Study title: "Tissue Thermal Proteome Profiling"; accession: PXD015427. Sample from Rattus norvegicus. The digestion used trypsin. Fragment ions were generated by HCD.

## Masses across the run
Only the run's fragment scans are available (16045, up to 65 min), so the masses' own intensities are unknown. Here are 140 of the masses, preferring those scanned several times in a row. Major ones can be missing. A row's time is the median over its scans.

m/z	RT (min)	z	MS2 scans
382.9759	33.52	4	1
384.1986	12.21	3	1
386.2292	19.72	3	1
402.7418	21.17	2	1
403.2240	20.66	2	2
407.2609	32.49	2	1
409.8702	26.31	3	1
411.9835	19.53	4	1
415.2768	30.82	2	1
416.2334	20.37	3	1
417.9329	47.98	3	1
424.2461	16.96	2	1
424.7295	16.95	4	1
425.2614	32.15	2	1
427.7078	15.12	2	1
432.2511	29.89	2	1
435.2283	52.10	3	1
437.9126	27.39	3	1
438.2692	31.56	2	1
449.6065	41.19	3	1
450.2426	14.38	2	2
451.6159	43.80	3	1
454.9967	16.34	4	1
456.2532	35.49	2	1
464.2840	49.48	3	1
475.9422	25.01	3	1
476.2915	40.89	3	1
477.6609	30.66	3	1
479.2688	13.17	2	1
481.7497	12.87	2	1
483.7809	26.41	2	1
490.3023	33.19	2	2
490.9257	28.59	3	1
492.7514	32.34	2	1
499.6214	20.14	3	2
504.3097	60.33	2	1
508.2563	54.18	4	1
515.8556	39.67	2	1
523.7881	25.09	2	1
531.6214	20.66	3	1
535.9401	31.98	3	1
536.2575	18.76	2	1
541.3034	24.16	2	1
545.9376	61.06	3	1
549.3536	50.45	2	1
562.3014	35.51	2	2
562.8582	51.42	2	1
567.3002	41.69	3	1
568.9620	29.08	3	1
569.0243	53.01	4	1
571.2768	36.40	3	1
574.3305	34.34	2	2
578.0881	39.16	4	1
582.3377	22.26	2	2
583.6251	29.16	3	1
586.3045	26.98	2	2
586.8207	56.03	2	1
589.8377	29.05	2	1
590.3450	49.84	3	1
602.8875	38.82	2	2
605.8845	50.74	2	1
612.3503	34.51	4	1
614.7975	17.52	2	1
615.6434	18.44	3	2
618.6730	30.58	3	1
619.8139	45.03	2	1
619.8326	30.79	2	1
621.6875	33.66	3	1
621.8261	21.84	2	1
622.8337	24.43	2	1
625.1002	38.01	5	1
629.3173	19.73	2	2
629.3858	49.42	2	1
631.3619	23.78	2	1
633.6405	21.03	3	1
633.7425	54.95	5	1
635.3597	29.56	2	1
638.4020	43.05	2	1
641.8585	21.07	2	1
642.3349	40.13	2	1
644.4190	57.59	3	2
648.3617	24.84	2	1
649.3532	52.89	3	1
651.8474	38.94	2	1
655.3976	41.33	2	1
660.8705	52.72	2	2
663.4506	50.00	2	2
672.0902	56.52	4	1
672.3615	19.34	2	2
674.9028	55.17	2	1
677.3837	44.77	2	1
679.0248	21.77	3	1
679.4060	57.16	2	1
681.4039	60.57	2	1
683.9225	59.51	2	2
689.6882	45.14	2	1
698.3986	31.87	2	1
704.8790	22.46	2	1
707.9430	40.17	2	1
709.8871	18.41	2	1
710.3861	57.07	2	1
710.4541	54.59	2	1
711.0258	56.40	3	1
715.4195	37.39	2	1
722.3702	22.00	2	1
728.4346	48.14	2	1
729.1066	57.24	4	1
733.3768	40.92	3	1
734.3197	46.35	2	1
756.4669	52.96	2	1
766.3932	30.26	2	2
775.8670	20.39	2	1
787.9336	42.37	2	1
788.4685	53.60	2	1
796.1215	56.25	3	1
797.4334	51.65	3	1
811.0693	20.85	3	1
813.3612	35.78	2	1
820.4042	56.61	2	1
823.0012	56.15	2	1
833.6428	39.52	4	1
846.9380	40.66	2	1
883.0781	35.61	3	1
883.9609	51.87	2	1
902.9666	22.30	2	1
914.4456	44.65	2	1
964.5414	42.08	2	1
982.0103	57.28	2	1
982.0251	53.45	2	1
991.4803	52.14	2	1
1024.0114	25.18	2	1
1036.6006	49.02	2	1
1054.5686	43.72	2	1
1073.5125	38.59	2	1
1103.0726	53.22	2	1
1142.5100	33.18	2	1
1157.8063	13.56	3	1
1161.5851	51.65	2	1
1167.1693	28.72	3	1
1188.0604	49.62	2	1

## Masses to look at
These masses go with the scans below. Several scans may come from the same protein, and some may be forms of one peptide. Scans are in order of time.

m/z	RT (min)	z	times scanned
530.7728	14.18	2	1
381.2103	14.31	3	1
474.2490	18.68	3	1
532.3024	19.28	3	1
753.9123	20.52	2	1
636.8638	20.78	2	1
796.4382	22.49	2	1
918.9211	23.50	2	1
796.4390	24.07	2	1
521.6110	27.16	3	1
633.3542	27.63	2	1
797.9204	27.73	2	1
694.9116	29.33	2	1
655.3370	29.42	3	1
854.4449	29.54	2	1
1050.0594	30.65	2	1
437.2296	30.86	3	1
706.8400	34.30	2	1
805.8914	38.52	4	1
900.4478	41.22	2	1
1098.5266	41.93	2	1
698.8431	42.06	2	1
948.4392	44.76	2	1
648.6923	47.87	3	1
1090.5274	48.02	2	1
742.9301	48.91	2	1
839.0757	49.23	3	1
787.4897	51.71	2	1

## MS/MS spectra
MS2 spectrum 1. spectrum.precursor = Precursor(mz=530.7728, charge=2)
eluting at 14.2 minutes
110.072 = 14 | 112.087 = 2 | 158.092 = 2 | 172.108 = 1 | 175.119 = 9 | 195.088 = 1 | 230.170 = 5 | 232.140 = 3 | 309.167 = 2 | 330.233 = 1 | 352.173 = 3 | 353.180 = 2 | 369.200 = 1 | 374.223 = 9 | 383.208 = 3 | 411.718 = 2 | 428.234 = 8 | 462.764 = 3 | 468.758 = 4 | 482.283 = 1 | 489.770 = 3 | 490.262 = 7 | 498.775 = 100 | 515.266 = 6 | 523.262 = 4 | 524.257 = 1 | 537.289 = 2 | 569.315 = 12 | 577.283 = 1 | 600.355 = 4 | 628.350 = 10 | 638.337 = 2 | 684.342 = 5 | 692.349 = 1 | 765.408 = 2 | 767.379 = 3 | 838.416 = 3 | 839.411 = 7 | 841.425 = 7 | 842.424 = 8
Peak identities: y1 at 175.12, y2 at 232.14, y3 at 369.20, y4 at 482.28, y5 at 569.32, y6 at 684.34, b4 at 692.35, y1-NH3 at 158.09, y3-NH3 at 352.17, b2-CH4SO at 428.23, b3-CH4SO at 515.27, b4-CH4SO at 628.35, b5-CH4SO at 765.41, prec-CH4SO²⁺ at 498.78, immonium H at 110.07, immonium R-NH3 at 112.09, cleaved tag at 230.17
Top candidate: [+229.1629]-M[+15.9949]DSIHGR
Est. probability: 99%
Alternatives: none found

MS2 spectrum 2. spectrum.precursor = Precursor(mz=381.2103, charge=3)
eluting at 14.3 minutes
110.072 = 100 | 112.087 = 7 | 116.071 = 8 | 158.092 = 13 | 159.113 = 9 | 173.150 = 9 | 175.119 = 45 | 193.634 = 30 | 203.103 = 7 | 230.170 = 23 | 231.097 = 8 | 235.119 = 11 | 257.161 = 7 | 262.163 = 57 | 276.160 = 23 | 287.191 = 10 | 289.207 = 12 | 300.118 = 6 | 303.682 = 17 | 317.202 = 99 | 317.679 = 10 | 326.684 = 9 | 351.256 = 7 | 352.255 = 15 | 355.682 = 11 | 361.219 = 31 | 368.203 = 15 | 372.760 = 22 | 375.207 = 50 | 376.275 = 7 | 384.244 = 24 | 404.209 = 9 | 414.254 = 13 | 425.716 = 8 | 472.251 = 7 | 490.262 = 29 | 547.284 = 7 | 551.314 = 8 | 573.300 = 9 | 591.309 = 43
Peak identities: y1 at 175.12, y3 at 361.22, y4 at 490.26, y5 at 591.31, b1 at 317.20, b2 at 414.25, b3 at 551.31, b3²⁺ at 276.16, b4²⁺ at 326.68, y1-NH3 at 158.09, y2-NH3 at 257.16, y4-H2O at 472.25, y5-H2O at 573.30, y6-H2O²⁺ at 355.68, y7-H2O²⁺ at 404.21, b4-H2O²⁺ at 317.68, b6-H2O²⁺ at 425.72, a1 at 289.21, prec-H2O³⁺ at 375.21, internal TE-CO at 203.10, internal TE at 231.10, internal PH at 235.12, immonium H at 110.07, immonium R-NH3 at 112.09, cleaved tag at 230.17
Top candidate: [+229.1629]-SPHTESVR
Est. probability: 99%
Alternatives: none found

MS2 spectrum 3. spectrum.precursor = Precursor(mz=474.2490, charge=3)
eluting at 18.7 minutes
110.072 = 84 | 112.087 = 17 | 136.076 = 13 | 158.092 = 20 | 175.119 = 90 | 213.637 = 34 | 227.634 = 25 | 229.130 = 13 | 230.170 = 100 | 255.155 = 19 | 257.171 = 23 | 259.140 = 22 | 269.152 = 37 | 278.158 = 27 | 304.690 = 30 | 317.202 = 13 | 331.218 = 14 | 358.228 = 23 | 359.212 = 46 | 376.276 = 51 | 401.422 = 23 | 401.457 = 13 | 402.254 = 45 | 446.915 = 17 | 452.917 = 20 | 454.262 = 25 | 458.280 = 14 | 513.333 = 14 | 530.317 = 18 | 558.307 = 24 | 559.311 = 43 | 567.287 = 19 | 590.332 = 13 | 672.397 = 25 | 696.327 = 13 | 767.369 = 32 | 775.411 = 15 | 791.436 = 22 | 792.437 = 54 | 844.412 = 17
Peak identities: y1 at 175.12, y5 at 567.29, y6 at 696.33, y7 at 767.37, b1 at 317.20, b2 at 454.26, b2²⁺ at 227.63, b3²⁺ at 278.16, y1-NH3 at 158.09, y2-NH3 at 229.13, b3-H2O²⁺ at 269.15, immonium H at 110.07, immonium R-NH3 at 112.09, immonium Y at 136.08, cleaved tag at 230.17
Top candidate: [+229.1629]-SHTVAEASYAR
Est. probability: 98%
Alternatives: none found

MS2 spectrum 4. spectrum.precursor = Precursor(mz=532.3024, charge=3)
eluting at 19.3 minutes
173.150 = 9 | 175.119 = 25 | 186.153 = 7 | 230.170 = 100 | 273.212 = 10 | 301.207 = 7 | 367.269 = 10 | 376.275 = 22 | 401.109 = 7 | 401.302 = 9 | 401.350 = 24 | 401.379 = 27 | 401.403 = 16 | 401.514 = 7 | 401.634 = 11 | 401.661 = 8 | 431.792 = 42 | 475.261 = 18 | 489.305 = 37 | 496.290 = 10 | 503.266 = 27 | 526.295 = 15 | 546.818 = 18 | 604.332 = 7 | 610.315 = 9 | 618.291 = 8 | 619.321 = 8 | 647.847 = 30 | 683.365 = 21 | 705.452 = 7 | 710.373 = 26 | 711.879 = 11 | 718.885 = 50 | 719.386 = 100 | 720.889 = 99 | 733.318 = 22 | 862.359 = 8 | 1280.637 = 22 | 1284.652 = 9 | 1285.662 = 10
Peak identities: y1 at 376.28, y2²⁺ at 367.27, y3²⁺ at 431.79, y4²⁺ at 489.31, y5²⁺ at 546.82, y6²⁺ at 604.33, y7²⁺ at 647.85, b1 at 301.21, b3 at 503.27, b4 at 618.29, b5 at 733.32, b6 at 862.36, b7²⁺ at 610.32, a1 at 273.21, prec-H2O³⁺ at 526.30, cleaved tag at 230.17
Top candidate: [+229.1629]-ASDDDEK[+229.1629]K[+229.1629]
Est. probability: 99%
Alternatives: none found

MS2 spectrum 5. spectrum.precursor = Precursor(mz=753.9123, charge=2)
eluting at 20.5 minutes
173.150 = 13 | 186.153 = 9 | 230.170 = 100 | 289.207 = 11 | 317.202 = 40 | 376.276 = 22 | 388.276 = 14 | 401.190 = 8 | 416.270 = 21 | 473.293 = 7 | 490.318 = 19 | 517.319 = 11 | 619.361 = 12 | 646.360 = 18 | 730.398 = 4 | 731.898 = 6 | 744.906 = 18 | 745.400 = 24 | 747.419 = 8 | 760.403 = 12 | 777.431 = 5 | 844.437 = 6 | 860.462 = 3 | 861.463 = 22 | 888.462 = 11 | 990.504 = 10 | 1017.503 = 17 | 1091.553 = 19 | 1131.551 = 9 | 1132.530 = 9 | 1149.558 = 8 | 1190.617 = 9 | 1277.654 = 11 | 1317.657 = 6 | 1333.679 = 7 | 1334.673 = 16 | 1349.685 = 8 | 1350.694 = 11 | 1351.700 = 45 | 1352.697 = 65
Peak identities: y1 at 376.28, y2 at 490.32, y3 at 619.36, y4 at 747.42, y5 at 861.46, y6 at 990.50, y7 at 1091.55, y8 at 1190.62, b1 at 317.20, b2 at 416.27, b3 at 517.32, b4 at 646.36, b5 at 760.40, b6 at 888.46, b7 at 1017.50, b8 at 1131.55, y2-NH3 at 473.29, y4-NH3 at 730.40, y5-NH3 at 844.44, a1 at 289.21, a2 at 388.28, a6 at 860.46, prec-H2O²⁺ at 744.91, prec-NH3²⁺ at 745.40, cleaved tag at 230.17
Top candidate: [+229.1629]-SVTENQENK[+229.1629]
Est. probability: 99%
Alternatives: none found

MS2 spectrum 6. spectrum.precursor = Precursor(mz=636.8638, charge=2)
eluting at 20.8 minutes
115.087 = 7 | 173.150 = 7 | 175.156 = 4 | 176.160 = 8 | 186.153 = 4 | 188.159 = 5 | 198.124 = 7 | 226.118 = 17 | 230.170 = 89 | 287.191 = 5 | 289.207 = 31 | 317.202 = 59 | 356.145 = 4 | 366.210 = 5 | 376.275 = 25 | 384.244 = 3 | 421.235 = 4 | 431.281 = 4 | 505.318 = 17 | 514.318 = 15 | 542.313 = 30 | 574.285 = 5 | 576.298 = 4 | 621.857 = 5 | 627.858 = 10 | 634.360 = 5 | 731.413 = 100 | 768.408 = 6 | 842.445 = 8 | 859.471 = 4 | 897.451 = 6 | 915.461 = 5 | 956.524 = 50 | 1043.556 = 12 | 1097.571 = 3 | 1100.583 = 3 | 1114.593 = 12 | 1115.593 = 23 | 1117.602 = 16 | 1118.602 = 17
Peak identities: y1 at 376.28, y2 at 505.32, y3 at 634.36, y4 at 731.41, y4²⁺ at 366.21, y5 at 859.47, y6 at 956.52, b1 at 317.20, b3 at 542.31, b5 at 768.41, b6 at 897.45, y5-NH3 at 842.45, y5-H2O²⁺ at 421.24, a1 at 289.21, a3 at 514.32, prec-H2O²⁺ at 627.86, internal PQ-CO at 198.12, internal PQ at 226.12, internal PEE at 356.15, cleaved tag at 230.17
Top candidate: [+229.1629]-SPQPEEK[+229.1629]
Est. probability: 99%
Alternatives: none found

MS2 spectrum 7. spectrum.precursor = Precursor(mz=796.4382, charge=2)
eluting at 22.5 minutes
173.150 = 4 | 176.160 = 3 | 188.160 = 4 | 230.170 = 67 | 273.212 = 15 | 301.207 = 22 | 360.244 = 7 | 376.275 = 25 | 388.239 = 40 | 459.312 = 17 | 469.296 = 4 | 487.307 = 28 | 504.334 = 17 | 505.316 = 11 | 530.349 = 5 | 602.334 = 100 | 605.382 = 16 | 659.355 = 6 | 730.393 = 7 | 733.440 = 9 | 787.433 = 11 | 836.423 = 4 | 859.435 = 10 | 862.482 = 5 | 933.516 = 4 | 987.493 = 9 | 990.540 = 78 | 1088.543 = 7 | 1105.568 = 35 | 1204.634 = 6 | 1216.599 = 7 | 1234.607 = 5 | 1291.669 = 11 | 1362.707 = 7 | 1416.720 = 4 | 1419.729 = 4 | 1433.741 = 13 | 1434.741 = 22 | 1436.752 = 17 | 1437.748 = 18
Peak identities: y1 at 376.28, y2 at 504.33, y3 at 605.38, y4 at 733.44, y5 at 862.48, y6 at 933.52, y7 at 990.54, y8 at 1105.57, y9 at 1204.63, y10 at 1291.67, b1 at 301.21, b2 at 388.24, b3 at 487.31, b4 at 602.33, b5 at 659.36, b6 at 730.39, b7 at 859.44, b8 at 987.49, b9 at 1088.54, b10 at 1216.60, b3-H2O at 469.30, a1 at 273.21, a2 at 360.24, a3 at 459.31, prec-H2O²⁺ at 787.43, cleaved tag at 230.17
Top candidate: [+229.1629]-ASVN[+0.9840]GAEQTQK[+229.1629]
Est. probability: 99%
Alternatives: none found

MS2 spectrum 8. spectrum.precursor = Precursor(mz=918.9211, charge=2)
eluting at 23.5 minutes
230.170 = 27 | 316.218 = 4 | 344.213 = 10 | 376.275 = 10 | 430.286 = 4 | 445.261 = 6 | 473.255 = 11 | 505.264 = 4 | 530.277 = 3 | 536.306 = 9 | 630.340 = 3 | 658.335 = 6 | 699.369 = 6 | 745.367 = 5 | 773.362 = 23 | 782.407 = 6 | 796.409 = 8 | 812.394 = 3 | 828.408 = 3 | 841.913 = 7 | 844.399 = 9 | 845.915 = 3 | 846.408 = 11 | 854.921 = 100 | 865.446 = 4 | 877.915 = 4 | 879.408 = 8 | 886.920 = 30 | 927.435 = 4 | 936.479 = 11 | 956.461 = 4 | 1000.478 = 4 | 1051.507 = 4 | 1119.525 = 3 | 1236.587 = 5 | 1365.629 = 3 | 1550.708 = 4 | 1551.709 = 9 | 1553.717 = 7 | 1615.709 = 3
Peak identities: y1 at 376.28, y2 at 536.31, y3 at 699.37, y4 at 846.41, b1 at 344.21, b2 at 473.26, b3 at 530.28, b4 at 658.34, b5 at 773.36, b6 at 844.40, y4-CH4SO at 782.41, y6-CH4SO at 1000.48, b7-CH4SO at 927.44, a1 at 316.22, a2 at 445.26, a4 at 630.34, a5 at 745.37, prec-CH4SO²⁺ at 886.92, cleaved tag at 230.17
Top candidate: [+229.1629]-NEGQDAM[+15.9949]M[+15.9949]YC[+57.0215]K[+229.1629]
Est. probability: 99%
Alternatives: none found

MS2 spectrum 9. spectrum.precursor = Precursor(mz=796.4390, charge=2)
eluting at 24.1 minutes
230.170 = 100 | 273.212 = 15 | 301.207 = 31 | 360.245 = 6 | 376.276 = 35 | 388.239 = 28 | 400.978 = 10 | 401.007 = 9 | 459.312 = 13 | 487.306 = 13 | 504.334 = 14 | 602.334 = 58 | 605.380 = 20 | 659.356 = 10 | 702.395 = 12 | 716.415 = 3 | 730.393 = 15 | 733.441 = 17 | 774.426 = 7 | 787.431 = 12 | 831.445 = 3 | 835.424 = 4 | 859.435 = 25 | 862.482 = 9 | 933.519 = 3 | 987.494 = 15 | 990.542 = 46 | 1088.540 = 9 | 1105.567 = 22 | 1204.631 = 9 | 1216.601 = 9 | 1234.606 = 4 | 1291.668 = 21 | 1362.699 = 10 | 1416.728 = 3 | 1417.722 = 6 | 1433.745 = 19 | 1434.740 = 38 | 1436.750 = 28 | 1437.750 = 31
Same precursor as scan 7, but 2 min later. The peaks in common include scan 7's y3, y4, y5, y6, y7, y8, y9 and y10.
Peak identities: y1 at 376.28, y2 at 504.33, y3 at 605.38, y4 at 733.44, y5 at 862.48, y6 at 933.52, y7 at 990.54, y8 at 1105.57, y9 at 1204.63, y10 at 1291.67, b1 at 301.21, b2 at 388.24, b3 at 487.31, b4 at 602.33, b5 at 659.36, b6 at 730.39, b7 at 859.44, b8 at 987.49, b9 at 1088.54, b10 at 1216.60, y4-NH3 at 716.42, a1 at 273.21, a2 at 360.25, a3 at 459.31, a6 at 702.40, a7 at 831.45, prec-H2O²⁺ at 787.43, cleaved tag at 230.17
Top candidate: [+229.1629]-ASVN[+0.9840]GAEQTQK[+229.1629]
Est. probability: 99%
Alternatives: none found

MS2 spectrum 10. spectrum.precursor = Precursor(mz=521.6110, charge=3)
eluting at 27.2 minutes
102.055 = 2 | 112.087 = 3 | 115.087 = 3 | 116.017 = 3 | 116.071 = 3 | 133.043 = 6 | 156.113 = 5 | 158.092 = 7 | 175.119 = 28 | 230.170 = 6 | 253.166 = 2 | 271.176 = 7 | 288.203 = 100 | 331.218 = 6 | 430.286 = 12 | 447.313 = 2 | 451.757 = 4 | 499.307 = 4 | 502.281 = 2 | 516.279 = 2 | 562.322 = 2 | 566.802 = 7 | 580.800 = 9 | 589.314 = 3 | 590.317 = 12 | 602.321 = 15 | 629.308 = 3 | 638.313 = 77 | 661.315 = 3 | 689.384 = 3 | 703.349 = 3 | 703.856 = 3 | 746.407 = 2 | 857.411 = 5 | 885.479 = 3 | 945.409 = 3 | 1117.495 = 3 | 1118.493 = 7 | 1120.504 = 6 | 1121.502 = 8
Peak identities: y1 at 175.12, y2 at 288.20, y5 at 661.32, b1 at 331.22, b2 at 430.29, b3 at 590.32, b4 at 689.38, b5 at 746.41, b6²⁺ at 451.76, b7²⁺ at 516.28, b8²⁺ at 580.80, b9²⁺ at 638.31, y1-NH3 at 158.09, y2-NH3 at 271.18, y7-NH3 at 857.41, b6-NH3 at 885.48, b9-H2O²⁺ at 629.31, a3 at 562.32, immonium E at 102.06, immonium R-NH3 at 112.09, immonium C(cam) at 133.04, cleaved tag at 230.17
Top candidate: [+229.1629]-TVC[+57.0215]VGREEDIR
Est. probability: 99%
Alternatives: none found

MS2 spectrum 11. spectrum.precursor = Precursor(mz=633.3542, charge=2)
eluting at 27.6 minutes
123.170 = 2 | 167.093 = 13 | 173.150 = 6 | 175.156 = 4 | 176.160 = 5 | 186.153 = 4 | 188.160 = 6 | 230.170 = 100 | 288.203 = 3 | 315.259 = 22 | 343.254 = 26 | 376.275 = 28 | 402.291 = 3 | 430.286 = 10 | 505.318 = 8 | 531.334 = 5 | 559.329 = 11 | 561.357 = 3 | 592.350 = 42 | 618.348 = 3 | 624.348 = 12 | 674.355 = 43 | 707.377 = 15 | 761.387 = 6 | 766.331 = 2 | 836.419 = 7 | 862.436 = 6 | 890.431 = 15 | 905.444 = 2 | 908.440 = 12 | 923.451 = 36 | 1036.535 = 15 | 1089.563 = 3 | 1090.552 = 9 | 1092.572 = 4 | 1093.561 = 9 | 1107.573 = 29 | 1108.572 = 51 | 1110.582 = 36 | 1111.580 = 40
Peak identities: y1 at 376.28, y2 at 505.32, y3 at 592.35, y4 at 707.38, y5 at 836.42, y6 at 923.45, b1 at 343.25, b2 at 430.29, b3 at 559.33, b4 at 674.36, b5 at 761.39, b6 at 890.43, y6-H2O at 905.44, a1 at 315.26, a2 at 402.29, a3 at 531.33, a6 at 862.44, prec-H2O²⁺ at 624.35, cleaved tag at 230.17
Top candidate: [+229.1629]-LSEDSEK[+229.1629]
Est. probability: 99%
Alternatives: none found

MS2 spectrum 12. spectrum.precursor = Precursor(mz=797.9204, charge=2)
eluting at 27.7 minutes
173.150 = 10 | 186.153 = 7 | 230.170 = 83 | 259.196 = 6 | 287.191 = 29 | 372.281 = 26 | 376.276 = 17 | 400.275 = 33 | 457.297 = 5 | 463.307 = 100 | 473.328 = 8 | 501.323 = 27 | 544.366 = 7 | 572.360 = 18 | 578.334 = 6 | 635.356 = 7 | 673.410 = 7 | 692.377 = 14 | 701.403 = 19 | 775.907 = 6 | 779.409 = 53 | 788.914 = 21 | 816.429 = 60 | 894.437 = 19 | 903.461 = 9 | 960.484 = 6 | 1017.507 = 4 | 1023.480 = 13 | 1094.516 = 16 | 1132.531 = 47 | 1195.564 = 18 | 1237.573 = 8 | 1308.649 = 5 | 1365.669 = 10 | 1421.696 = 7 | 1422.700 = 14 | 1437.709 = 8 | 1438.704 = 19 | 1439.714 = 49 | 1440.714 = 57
Peak identities: y1 at 376.28, y2 at 463.31, y3 at 578.33, y4 at 635.36, y5 at 692.38, y6 at 779.41, y7 at 894.44, y8 at 1023.48, y9 at 1094.52, y10 at 1195.56, y11 at 1308.65, b1 at 287.19, b2 at 400.28, b3 at 501.32, b4 at 572.36, b5 at 701.40, b6 at 816.43, b7 at 903.46, b8 at 960.48, b9 at 1017.51, b10 at 1132.53, a1 at 259.20, a2 at 372.28, a3 at 473.33, a4 at 544.37, a5 at 673.41, prec-H2O²⁺ at 788.91, cleaved tag at 230.17
Top candidate: [+229.1629]-GLTAEDSGGDSK[+229.1629]
Est. probability: 99%
Alternatives: none found

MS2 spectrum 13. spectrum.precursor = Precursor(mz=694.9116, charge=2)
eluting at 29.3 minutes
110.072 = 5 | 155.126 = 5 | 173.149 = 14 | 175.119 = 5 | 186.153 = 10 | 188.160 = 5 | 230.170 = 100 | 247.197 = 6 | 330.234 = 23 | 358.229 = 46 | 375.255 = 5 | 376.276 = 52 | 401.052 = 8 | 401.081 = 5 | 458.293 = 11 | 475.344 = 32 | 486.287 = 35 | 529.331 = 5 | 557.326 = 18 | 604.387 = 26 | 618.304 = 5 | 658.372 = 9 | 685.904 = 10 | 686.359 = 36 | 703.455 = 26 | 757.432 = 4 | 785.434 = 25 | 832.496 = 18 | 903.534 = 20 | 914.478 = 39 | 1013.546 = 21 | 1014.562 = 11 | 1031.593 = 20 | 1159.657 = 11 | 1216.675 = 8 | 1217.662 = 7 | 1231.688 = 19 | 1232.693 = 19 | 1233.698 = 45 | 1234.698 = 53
Peak identities: y1 at 376.28, y2 at 475.34, y3 at 604.39, y4 at 703.46, y5 at 832.50, y6 at 903.53, y7 at 1031.59, b1 at 358.23, b2 at 486.29, b3 at 557.33, b5 at 785.43, b6 at 914.48, b7 at 1013.55, y7-NH3 at 1014.56, a1 at 330.23, a2 at 458.29, a3 at 529.33, prec-H2O²⁺ at 685.90, cleaved tag at 230.17
Top candidate: [+229.1629]-QQAEVEVK[+229.1629]
Est. probability: 99%
Alternatives: none found

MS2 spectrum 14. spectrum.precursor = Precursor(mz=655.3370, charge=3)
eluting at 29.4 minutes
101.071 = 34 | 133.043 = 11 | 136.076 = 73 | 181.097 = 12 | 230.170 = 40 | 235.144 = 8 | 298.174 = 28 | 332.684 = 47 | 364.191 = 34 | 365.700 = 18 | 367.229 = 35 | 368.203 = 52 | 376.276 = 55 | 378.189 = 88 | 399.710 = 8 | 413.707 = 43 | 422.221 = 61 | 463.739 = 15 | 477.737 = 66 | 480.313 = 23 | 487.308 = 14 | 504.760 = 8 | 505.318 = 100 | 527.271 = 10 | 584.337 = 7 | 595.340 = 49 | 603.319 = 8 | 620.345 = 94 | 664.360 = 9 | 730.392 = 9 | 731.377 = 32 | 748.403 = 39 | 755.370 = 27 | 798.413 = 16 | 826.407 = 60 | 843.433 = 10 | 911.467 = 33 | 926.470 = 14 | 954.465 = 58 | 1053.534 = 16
Peak identities: y1 at 376.28, y2 at 505.32, y3 at 620.35, y4 at 748.40, y5 at 911.47, b1 at 367.23, b2 at 480.31, b3 at 595.34, b3²⁺ at 298.17, b4 at 755.37, b4²⁺ at 378.19, b5 at 826.41, b5²⁺ at 413.71, b6 at 954.47, b6²⁺ at 477.74, b7 at 1053.53, b7²⁺ at 527.27, y2-H2O at 487.31, y3-NH3 at 603.32, y4-H2O at 730.39, y4-NH3 at 731.38, y4-H2O²⁺ at 365.70, a5 at 798.41, a6 at 926.47, immonium Q at 101.07, immonium C(cam) at 133.04, immonium Y at 136.08, cleaved tag at 230.17
Top candidate: [+229.1629]-HIDC[+57.0215]AQVYQN[+0.9840]EK[+229.1629]
Est. probability: 99%
Alternatives: none found

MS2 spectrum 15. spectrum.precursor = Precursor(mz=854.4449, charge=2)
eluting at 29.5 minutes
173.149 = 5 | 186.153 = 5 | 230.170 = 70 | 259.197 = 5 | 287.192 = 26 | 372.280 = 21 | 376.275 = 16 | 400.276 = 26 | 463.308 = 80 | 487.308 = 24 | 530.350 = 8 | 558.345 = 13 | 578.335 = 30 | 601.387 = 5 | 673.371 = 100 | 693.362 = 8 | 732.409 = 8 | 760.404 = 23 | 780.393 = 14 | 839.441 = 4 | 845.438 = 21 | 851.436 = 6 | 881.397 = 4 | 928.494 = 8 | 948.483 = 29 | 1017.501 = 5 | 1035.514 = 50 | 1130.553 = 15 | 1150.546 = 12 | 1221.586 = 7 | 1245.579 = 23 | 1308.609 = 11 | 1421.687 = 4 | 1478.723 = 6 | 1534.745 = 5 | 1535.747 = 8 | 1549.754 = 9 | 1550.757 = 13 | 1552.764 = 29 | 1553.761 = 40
Peak identities: y1 at 376.28, y2 at 463.31, y3 at 578.34, y4 at 693.36, y5 at 780.39, y6 at 851.44, y7 at 948.48, y8 at 1035.51, y9 at 1150.55, y10 at 1221.59, y11 at 1308.61, y12 at 1421.69, b1 at 287.19, b2 at 400.28, b3 at 487.31, b4 at 558.35, b5 at 673.37, b6 at 760.40, b8 at 928.49, b10 at 1130.55, b11 at 1245.58, y8-H2O at 1017.50, b7-H2O at 839.44, a1 at 259.20, a2 at 372.28, a4 at 530.35, a6 at 732.41, prec-H2O²⁺ at 845.44, cleaved tag at 230.17
Top candidate: [+229.1629]-GLSADSPASDDSK[+229.1629]
Est. probability: 99%
Alternatives: none found

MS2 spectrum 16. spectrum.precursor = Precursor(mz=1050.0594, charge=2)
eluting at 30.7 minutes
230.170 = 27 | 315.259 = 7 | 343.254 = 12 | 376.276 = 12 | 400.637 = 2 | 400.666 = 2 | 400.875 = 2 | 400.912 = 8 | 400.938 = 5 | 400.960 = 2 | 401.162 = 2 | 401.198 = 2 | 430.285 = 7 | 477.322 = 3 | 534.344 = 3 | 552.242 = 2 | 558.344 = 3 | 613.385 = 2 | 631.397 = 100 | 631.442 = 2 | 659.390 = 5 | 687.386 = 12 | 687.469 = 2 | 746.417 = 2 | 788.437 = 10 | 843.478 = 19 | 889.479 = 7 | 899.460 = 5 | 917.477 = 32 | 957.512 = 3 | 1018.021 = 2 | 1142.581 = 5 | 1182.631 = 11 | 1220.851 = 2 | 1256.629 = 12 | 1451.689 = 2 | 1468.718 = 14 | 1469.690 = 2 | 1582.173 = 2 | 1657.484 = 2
Peak identities: y1 at 376.28, y2 at 477.32, y3 at 534.34, y4 at 631.40, y5 at 746.42, y6 at 843.48, y7 at 957.51, y9 at 1182.63, b1 at 343.25, b2 at 430.29, b3 at 558.34, b4 at 687.39, b5 at 788.44, b6 at 917.48, b8 at 1142.58, b9 at 1256.63, b11 at 1468.72, y4-H2O at 613.39, b6-H2O at 899.46, b11-NH3 at 1451.69, a1 at 315.26, a4 at 659.39, a6 at 889.48, internal PQNPD at 552.24, cleaved tag at 230.17
Top candidate: [+229.1629]-ISQETEPQNPDPGTK[+229.1629]
Est. probability: 99%
Alternatives: none found

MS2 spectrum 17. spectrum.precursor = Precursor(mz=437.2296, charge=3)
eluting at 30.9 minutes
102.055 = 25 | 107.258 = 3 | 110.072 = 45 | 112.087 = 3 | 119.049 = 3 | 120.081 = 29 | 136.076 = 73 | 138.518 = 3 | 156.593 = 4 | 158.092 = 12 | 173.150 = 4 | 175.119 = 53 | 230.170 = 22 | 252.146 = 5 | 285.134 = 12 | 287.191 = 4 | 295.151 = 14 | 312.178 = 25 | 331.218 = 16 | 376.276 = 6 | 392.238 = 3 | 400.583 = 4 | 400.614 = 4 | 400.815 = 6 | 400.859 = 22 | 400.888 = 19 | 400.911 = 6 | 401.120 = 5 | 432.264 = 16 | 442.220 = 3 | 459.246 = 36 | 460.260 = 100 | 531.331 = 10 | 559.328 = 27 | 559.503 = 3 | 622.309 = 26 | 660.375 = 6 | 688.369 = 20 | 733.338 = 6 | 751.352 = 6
Peak identities: y1 at 175.12, y2 at 312.18, y2²⁺ at 156.59, y3 at 459.25, y4 at 622.31, y5 at 751.35, b1 at 331.22, b2 at 460.26, b3 at 559.33, b4 at 688.37, y1-NH3 at 158.09, y2-NH3 at 295.15, y3-NH3 at 442.22, y5-H2O at 733.34, a2 at 432.26, a3 at 531.33, a4 at 660.38, internal FH at 285.13, immonium E at 102.06, immonium H at 110.07, immonium R-NH3 at 112.09, immonium F at 120.08, immonium Y at 136.08, cleaved tag at 230.17
Top candidate: [+229.1629]-TEVEYFHR
Est. probability: 99%
Alternatives: none found

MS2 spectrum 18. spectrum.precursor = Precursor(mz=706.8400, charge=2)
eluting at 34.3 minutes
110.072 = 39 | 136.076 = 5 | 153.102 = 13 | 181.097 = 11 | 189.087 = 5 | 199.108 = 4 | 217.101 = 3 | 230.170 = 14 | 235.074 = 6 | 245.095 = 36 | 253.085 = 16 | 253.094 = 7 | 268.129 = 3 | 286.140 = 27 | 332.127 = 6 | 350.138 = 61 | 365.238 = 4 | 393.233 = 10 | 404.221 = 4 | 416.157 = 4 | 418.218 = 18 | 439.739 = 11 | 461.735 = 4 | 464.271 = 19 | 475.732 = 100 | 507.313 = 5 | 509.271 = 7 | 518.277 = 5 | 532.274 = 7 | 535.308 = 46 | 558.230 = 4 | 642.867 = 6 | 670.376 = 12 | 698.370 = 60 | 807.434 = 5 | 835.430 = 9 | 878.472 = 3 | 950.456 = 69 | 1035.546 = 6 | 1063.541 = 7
Peak identities: y2 at 253.09, y3 at 350.14, b1 at 393.23, b2 at 464.27, b3 at 535.31, b4 at 698.37, b5 at 835.43, b5²⁺ at 418.22, b6 at 950.46, b6²⁺ at 475.73, b7 at 1063.54, b7²⁺ at 532.27, y2-CH4SO at 189.09, y2-H2O at 235.07, y3-CH4SO at 286.14, y3-H2O at 332.13, a1 at 365.24, a3 at 507.31, a4 at 670.38, a5 at 807.43, a7 at 1035.55, internal PM[+15.9949]-CO at 217.10, internal PM[+15.9949] at 245.10, internal HD at 253.09, internal YHD at 416.16, immonium H at 110.07, immonium Y at 136.08, cleaved tag at 230.17
Top candidate: [+229.1629]-YAAYHDLPM[+15.9949]S
Est. probability: 99%
Alternatives: none found

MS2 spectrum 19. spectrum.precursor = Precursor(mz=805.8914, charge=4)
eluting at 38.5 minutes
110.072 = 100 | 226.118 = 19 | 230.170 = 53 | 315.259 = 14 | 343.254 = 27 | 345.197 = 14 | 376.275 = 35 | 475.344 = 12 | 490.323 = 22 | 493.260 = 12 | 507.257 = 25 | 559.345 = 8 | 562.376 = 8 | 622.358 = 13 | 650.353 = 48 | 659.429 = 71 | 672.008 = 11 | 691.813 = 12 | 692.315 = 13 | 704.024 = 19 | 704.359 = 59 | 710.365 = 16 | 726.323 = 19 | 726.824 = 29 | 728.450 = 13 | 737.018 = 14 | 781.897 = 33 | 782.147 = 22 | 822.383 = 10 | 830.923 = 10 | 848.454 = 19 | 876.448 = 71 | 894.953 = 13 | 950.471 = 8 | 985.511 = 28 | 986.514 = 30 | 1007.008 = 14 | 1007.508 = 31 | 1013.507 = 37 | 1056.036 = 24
Peak identities: y1 at 376.28, y2 at 475.34, y3 at 562.38, y4 at 659.43, b1 at 343.25, b2 at 490.32, b3 at 650.35, b5 at 876.45, b6 at 1013.51, b6²⁺ at 507.26, b16³⁺ at 737.02, y5-H3PO4 at 728.45, y16-H3PO4²⁺ at 1007.01, a1 at 315.26, a3 at 622.36, a5 at 848.45, a6 at 985.51, internal PQ at 226.12, immonium H at 110.07, cleaved tag at 230.17, a6 13C at 986.51, y16-H3PO4²⁺ 13C at 1007.51
Top candidate: [+229.1629]-IFC[+57.0215]PEHPPQQEETTERADS[+79.9663]PSVK[+229.1629]
Est. probability: 95%
Alternatives: none found

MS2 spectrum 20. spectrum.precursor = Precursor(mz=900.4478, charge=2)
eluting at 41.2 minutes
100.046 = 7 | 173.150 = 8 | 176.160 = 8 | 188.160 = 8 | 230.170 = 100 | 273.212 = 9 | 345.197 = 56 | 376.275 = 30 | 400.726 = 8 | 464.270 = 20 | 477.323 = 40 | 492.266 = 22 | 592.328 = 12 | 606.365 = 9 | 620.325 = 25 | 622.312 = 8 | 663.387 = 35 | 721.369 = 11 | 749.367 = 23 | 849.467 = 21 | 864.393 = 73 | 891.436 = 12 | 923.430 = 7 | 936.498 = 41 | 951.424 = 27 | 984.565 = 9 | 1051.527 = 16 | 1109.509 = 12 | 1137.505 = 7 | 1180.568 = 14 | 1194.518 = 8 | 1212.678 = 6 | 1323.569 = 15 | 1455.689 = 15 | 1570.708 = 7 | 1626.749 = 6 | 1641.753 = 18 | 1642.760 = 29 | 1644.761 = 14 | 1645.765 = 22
Peak identities: y1 at 376.28, y2 at 477.32, y3 at 606.37, y4 at 663.39, y5 at 849.47, y6 at 936.50, y7 at 1051.53, y8 at 1180.57, y10 at 1455.69, b1 at 345.20, b2 at 492.27, b3 at 620.33, b4 at 749.37, b5 at 864.39, b6 at 951.42, b7 at 1137.51, b8 at 1194.52, b9 at 1323.57, a2 at 464.27, a3 at 592.33, a4 at 721.37, a6 at 923.43, a7 at 1109.51, prec-H2O²⁺ at 891.44, cleaved tag at 230.17
Top candidate: [+229.1629]-DFQEDSWGETK[+229.1629]
Est. probability: 99%
Alternatives: none found

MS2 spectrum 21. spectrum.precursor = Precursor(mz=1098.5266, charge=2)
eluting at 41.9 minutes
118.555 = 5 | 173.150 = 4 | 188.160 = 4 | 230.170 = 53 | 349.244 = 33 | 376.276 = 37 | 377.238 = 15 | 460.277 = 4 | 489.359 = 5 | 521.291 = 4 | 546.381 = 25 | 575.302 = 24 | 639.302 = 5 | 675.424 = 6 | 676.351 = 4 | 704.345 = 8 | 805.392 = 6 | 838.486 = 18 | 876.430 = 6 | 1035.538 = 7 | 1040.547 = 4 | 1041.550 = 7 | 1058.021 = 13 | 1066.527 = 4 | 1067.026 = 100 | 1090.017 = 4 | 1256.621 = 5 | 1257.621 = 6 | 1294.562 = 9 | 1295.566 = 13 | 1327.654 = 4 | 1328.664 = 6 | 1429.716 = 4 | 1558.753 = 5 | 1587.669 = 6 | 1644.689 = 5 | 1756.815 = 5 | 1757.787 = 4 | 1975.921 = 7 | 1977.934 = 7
Peak identities: y1 at 376.28, y2 at 489.36, y3 at 546.38, y4 at 675.42, y5 at 838.49, y7 at 1040.55, y9 at 1256.62, y10 at 1327.65, b1 at 377.24, b3 at 639.30, b2-CH4SO at 460.28, b3-CH4SO at 575.30, b4-CH4SO at 704.35, b5-CH4SO at 805.39, b6-CH4SO at 876.43, b10-CH4SO at 1294.56, a1 at 349.24, prec-CH4SO²⁺ at 1066.53, prec-NH3²⁺ at 1090.02, cleaved tag at 230.17, y9 13C at 1257.62, b10-CH4SO 13C at 1295.57, y10 13C at 1328.66
Top candidate: [+229.1629]-FM[+15.9949]DETASESDYEGIK[+229.1629]
Est. probability: 99%
Alternatives: none found

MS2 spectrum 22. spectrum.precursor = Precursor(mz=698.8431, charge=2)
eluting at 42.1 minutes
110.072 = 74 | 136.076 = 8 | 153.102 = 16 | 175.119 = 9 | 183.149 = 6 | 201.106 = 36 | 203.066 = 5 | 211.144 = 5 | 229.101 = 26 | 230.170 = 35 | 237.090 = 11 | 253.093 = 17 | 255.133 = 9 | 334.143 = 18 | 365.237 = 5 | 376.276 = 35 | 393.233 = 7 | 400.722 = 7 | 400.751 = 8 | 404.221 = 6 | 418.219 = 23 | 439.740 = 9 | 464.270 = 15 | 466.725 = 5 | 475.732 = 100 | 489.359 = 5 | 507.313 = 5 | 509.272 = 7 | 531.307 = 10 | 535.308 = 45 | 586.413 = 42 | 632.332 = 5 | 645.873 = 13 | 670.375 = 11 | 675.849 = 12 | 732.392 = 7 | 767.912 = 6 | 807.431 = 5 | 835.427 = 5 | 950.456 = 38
Against scan 18, this peptide measures about 15.99 Da lighter. The peaks in common include that scan's b1, b2, b3, b5, b5²⁺, b6 and b6²⁺. Moved by the same mass: scan 18's y2 to 237.09, y3 to 334.14.
Peak identities: y2 at 237.09, y3 at 334.14, b1 at 393.23, b2 at 464.27, b3 at 535.31, b5 at 835.43, b5²⁺ at 418.22, b6 at 950.46, b6²⁺ at 475.73, b6-H2O²⁺ at 466.73, a1 at 365.24, a3 at 507.31, a5 at 807.43, internal LP-CO at 183.15, internal PM-CO at 201.11, internal LP at 211.14, internal PM at 229.10, internal HD at 253.09, immonium H at 110.07, immonium Y at 136.08, cleaved tag at 230.17
Top candidate: [+229.1629]-YAAYHDLPMS
Est. probability: 99%
Alternatives: none found

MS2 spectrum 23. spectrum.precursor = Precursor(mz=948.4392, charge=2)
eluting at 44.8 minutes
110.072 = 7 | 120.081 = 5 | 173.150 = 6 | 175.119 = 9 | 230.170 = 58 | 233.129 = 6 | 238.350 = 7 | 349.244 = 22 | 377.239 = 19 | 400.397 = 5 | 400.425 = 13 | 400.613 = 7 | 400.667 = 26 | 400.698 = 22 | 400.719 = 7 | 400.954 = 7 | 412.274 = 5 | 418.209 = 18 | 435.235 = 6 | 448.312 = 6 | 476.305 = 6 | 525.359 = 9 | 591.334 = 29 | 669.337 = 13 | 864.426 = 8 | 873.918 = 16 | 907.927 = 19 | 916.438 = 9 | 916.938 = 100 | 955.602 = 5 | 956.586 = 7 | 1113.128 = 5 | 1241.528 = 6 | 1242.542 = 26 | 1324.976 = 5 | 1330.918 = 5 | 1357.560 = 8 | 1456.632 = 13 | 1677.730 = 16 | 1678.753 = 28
Peak identities: y1 at 175.12, y3 at 435.24, y5 at 669.34, b1 at 377.24, b2 at 476.31, b3 at 591.33, b6 at 864.43, y3-NH3 at 418.21, a1 at 349.24, a2 at 448.31, prec-CH4SO²⁺ at 916.44, immonium F at 120.08, cleaved tag at 230.17
Top candidate: [+229.1629]-FVDSGEM[+15.9949]SESFPYR
Est. probability: 99%
Alternatives: none found

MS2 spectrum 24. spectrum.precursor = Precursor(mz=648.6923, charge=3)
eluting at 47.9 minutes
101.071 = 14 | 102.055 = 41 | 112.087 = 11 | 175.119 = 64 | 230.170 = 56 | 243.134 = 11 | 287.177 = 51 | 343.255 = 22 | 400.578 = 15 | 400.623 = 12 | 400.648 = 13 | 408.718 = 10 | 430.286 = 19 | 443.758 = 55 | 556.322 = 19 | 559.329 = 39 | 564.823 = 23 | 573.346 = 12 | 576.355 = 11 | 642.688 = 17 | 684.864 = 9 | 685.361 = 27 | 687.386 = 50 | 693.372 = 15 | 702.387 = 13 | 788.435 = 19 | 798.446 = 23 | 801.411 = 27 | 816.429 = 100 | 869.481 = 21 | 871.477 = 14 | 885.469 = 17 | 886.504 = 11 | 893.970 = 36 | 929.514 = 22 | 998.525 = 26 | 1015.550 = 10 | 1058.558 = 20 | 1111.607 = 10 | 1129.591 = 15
Peak identities: y1 at 175.12, y4 at 573.35, y4²⁺ at 287.18, y5 at 702.39, y7 at 886.50, y7²⁺ at 443.76, y8 at 1015.55, y9²⁺ at 564.82, y11²⁺ at 693.37, y13²⁺ at 801.41, b1 at 343.26, b2 at 430.29, b3 at 559.33, b4 at 687.39, b5 at 816.43, b6 at 929.51, b7 at 1058.56, b8 at 1129.59, b13²⁺ at 885.47, y4-NH3 at 556.32, y5-NH3 at 685.36, y6-NH3 at 798.45, y7-NH3 at 869.48, y8-NH3 at 998.53, y9-NH3 at 1111.61, y11-NH3²⁺ at 684.86, a5 at 788.44, prec-H2O³⁺ at 642.69, internal EL at 243.13, immonium Q at 101.07, immonium E at 102.06, immonium R-NH3 at 112.09, cleaved tag at 230.17
Top candidate: [+229.1629]-LSEQELEALELRER
Est. probability: 99%
Alternatives: none found

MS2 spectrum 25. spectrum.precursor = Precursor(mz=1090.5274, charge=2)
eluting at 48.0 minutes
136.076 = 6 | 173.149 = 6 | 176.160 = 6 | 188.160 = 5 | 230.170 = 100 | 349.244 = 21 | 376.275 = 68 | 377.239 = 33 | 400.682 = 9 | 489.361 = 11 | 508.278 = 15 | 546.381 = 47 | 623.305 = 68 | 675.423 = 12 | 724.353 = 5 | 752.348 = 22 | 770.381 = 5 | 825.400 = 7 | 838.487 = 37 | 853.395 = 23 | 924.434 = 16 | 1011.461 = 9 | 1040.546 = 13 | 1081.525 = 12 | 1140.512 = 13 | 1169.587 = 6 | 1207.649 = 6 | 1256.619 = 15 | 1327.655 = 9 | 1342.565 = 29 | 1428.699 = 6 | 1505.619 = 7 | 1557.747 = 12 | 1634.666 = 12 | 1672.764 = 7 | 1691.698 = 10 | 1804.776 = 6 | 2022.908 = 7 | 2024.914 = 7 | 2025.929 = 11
Relative to scan 21, this peptide measures about 16.00 Da lighter. Shared peaks include scan 21's y1, y2, y3, y4, y5, y7, y9 and y10. Shifted by that mass: that scan's b3 to 623.31.
Peak identities: y1 at 376.28, y2 at 489.36, y3 at 546.38, y4 at 675.42, y5 at 838.49, y7 at 1040.55, y8 at 1169.59, y9 at 1256.62, y10 at 1327.66, y11 at 1428.70, y12 at 1557.75, y13 at 1672.76, b1 at 377.24, b2 at 508.28, b3 at 623.31, b4 at 752.35, b5 at 853.40, b6 at 924.43, b7 at 1011.46, b8 at 1140.51, b10 at 1342.57, b11 at 1505.62, b12 at 1634.67, b13 at 1691.70, b14 at 1804.78, a1 at 349.24, a4 at 724.35, a5 at 825.40, prec-H2O²⁺ at 1081.53, immonium Y at 136.08, cleaved tag at 230.17
Top candidate: [+229.1629]-FMDETASESDYEGIK[+229.1629]
Est. probability: 99%
Alternatives: none found

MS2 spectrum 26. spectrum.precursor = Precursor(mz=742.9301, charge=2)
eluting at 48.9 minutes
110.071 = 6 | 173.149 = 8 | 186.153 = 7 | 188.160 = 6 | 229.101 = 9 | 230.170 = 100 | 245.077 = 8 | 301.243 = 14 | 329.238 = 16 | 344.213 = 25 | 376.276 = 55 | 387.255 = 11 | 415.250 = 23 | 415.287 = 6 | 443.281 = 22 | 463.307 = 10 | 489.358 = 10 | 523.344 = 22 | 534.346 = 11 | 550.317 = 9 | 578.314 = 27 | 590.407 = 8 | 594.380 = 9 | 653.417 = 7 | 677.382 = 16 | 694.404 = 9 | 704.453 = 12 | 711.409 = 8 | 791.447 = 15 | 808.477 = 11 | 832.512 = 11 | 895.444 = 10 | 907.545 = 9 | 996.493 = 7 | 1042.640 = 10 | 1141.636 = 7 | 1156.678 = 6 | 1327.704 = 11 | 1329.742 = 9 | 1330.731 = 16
Peak identities: y1 at 376.28, y2 at 489.36, y3 at 590.41, y4 at 808.48, y5 at 907.55, y7 at 1141.64, b1 at 344.21, b2 at 415.25, b3 at 578.31, b4 at 677.38, b5 at 895.44, b6 at 996.49, y4-NH3 at 791.45, a2 at 387.26, a3 at 550.32, cleaved tag at 230.17
Top candidate: [+229.1629]-NAYVW[+31.9898]TLK[+229.1629]
Est. probability: 90%
Alternatives: none found

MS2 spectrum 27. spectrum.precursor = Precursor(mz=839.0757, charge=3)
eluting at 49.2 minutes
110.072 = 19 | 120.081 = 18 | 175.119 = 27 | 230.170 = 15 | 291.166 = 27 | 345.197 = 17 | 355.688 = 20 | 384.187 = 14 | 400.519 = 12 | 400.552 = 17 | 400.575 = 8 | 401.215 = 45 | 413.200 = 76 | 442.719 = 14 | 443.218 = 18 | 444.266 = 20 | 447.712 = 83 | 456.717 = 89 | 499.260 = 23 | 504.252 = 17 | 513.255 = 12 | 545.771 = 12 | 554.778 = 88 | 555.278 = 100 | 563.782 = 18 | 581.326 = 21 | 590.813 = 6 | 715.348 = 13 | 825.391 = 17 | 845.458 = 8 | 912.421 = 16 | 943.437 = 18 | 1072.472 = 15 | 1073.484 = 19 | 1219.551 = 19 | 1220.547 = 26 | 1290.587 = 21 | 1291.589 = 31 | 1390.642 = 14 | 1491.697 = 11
Peak identities: y1 at 175.12, y3 at 401.22, y5 at 715.35, y7 at 943.44, y8 at 1072.47, y9 at 1219.55, y10 at 1290.59, b1 at 345.20, b2 at 444.27, b3 at 581.33, b3²⁺ at 291.17, b4²⁺ at 355.69, b5 at 825.39, b5²⁺ at 413.20, b6 at 912.42, b6²⁺ at 456.72, b7²⁺ at 513.26, b8²⁺ at 563.78, y3-NH3 at 384.19, b6-H2O²⁺ at 447.71, b7-H2O²⁺ at 504.25, b8-H2O²⁺ at 554.78, immonium H at 110.07, immonium F at 120.08, cleaved tag at 230.17, b8-H2O²⁺ 13C at 555.28, y8 13C at 1073.48, y9 13C at 1220.55, y10 13C at 1291.59
Top candidate: [+229.1629]-DVHEDSITVAFENNWQPER
Est. probability: 99%
Alternatives: none found

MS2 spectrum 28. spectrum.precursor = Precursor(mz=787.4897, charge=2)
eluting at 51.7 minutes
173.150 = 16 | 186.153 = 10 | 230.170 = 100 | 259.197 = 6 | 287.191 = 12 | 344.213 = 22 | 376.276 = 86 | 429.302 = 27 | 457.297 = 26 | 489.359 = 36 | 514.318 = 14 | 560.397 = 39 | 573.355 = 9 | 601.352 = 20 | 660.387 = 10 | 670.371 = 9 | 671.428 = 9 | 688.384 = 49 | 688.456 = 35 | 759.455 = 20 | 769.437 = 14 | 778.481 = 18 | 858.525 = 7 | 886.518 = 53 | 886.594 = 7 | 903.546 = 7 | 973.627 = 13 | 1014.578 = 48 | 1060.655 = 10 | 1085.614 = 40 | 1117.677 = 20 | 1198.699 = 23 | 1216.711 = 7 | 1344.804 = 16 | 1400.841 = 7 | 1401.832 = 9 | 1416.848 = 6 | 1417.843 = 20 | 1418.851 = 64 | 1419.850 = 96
Peak identities: y1 at 376.28, y2 at 489.36, y3 at 560.40, y4 at 688.46, y6 at 886.59, y7 at 973.63, y8 at 1060.66, y9 at 1117.68, b1 at 287.19, b2 at 344.21, b3 at 457.30, b4 at 514.32, b5 at 601.35, b6 at 688.38, b8 at 886.52, b9 at 1014.58, b10 at 1085.61, b11 at 1198.70, y4-NH3 at 671.43, b6-H2O at 670.37, b7-H2O at 769.44, a1 at 259.20, a3 at 429.30, a5 at 573.36, a6 at 660.39, a8 at 858.53, prec-H2O²⁺ at 778.48, cleaved tag at 230.17
Top candidate: [+229.1629]-GGLGSSVVQALK[+229.1629]
Est. probability: 99%
Alternatives: none found

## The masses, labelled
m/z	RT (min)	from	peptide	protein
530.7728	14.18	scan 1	[+229.1629]-M[+15.9949]DSIHGR	Phf11
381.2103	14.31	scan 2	[+229.1629]-SPHTESVR	Mki67
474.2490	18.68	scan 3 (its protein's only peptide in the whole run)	[+229.1629]-SHTVAEASYAR	Myo1g (rests on one peptide)
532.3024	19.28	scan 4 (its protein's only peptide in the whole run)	[+229.1629]-ASDDDEK[+229.1629]K[+229.1629]	Atf7 (rests on one peptide)
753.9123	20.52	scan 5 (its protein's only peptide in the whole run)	[+229.1629]-SVTENQENK[+229.1629]	Med17 (rests on one peptide)
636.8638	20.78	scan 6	[+229.1629]-SPQPEEK[+229.1629]	Mki67
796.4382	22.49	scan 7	[+229.1629]-ASVN[+0.9840]GAEQTQK[+229.1629]	Tjp1
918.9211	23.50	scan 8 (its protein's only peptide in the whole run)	[+229.1629]-NEGQDAM[+15.9949]M[+15.9949]YC[+57.0215]K[+229.1629]	Nptn (rests on one peptide)
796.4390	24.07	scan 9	[+229.1629]-ASVN[+0.9840]GAEQTQK[+229.1629]	Tjp1
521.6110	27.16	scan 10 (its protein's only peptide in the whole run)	[+229.1629]-TVC[+57.0215]VGREEDIR	Rfesd (rests on one peptide)
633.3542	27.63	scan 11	[+229.1629]-LSEDSEK[+229.1629]	Mki67
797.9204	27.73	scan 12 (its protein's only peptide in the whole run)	[+229.1629]-GLTAEDSGGDSK[+229.1629]	Naa10 (rests on one peptide)
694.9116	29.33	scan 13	[+229.1629]-QQAEVEVK[+229.1629]	Vps13a
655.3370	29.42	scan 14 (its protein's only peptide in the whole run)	[+229.1629]-HIDC[+57.0215]AQVYQN[+0.9840]EK[+229.1629]	Akr1b1 (rests on one peptide)
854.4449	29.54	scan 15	[+229.1629]-GLSADSPASDDSK[+229.1629]	Mki67
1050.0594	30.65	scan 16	[+229.1629]-ISQETEPQNPDPGTK[+229.1629]	Mki67
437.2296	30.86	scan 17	[+229.1629]-TEVEYFHR	Vps13a
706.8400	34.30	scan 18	[+229.1629]-YAAYHDLPM[+15.9949]S	Dera
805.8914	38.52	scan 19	[+229.1629]-IFC[+57.0215]PEHPPQQEETTERADS[+79.9663]PSVK[+229.1629]	Phf11
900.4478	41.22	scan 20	[+229.1629]-DFQEDSWGETK[+229.1629]	Map1a
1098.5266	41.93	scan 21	[+229.1629]-FM[+15.9949]DETASESDYEGIK[+229.1629]	Phf11
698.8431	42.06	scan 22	[+229.1629]-YAAYHDLPMS	Dera
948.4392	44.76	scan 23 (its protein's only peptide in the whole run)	[+229.1629]-FVDSGEM[+15.9949]SESFPYR	Crebbp (rests on one peptide)
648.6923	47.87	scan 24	[+229.1629]-LSEQELEALELRER	Rbm5
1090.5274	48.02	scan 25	[+229.1629]-FMDETASESDYEGIK[+229.1629]	Phf11
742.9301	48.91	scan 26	[+229.1629]-NAYVW[+31.9898]TLK[+229.1629]	Arpc1b
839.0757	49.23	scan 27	[+229.1629]-DVHEDSITVAFENNWQPER	Fmr1
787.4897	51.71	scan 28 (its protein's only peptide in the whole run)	[+229.1629]-GGLGSSVVQALK[+229.1629]	Ifi47 (rests on one peptide)

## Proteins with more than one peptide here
- Scans 1, 19, 21 and 25: 3 peptides of PHD finger protein 11 (Phf11, Q5I0E2). These scans cover residues 137-159 and 224-245 of its 336 residues.
- Scans 2, 6, 11, 15 and 16: 5 peptides of Marker of proliferation Ki-67 (Mki67, A0ABK0LEZ5). These scans cover residues 156-168, 877-883, 1116-1123, 2463-2469 and 2875-2889 of its 2999 residues.
- Scans 13 and 17: 2 peptides of Vacuolar protein sorting 13 homolog A (Vps13a, A0A8I6A4A2). These scans cover residues 403-410 and 2729-2736 of its 3167 residues.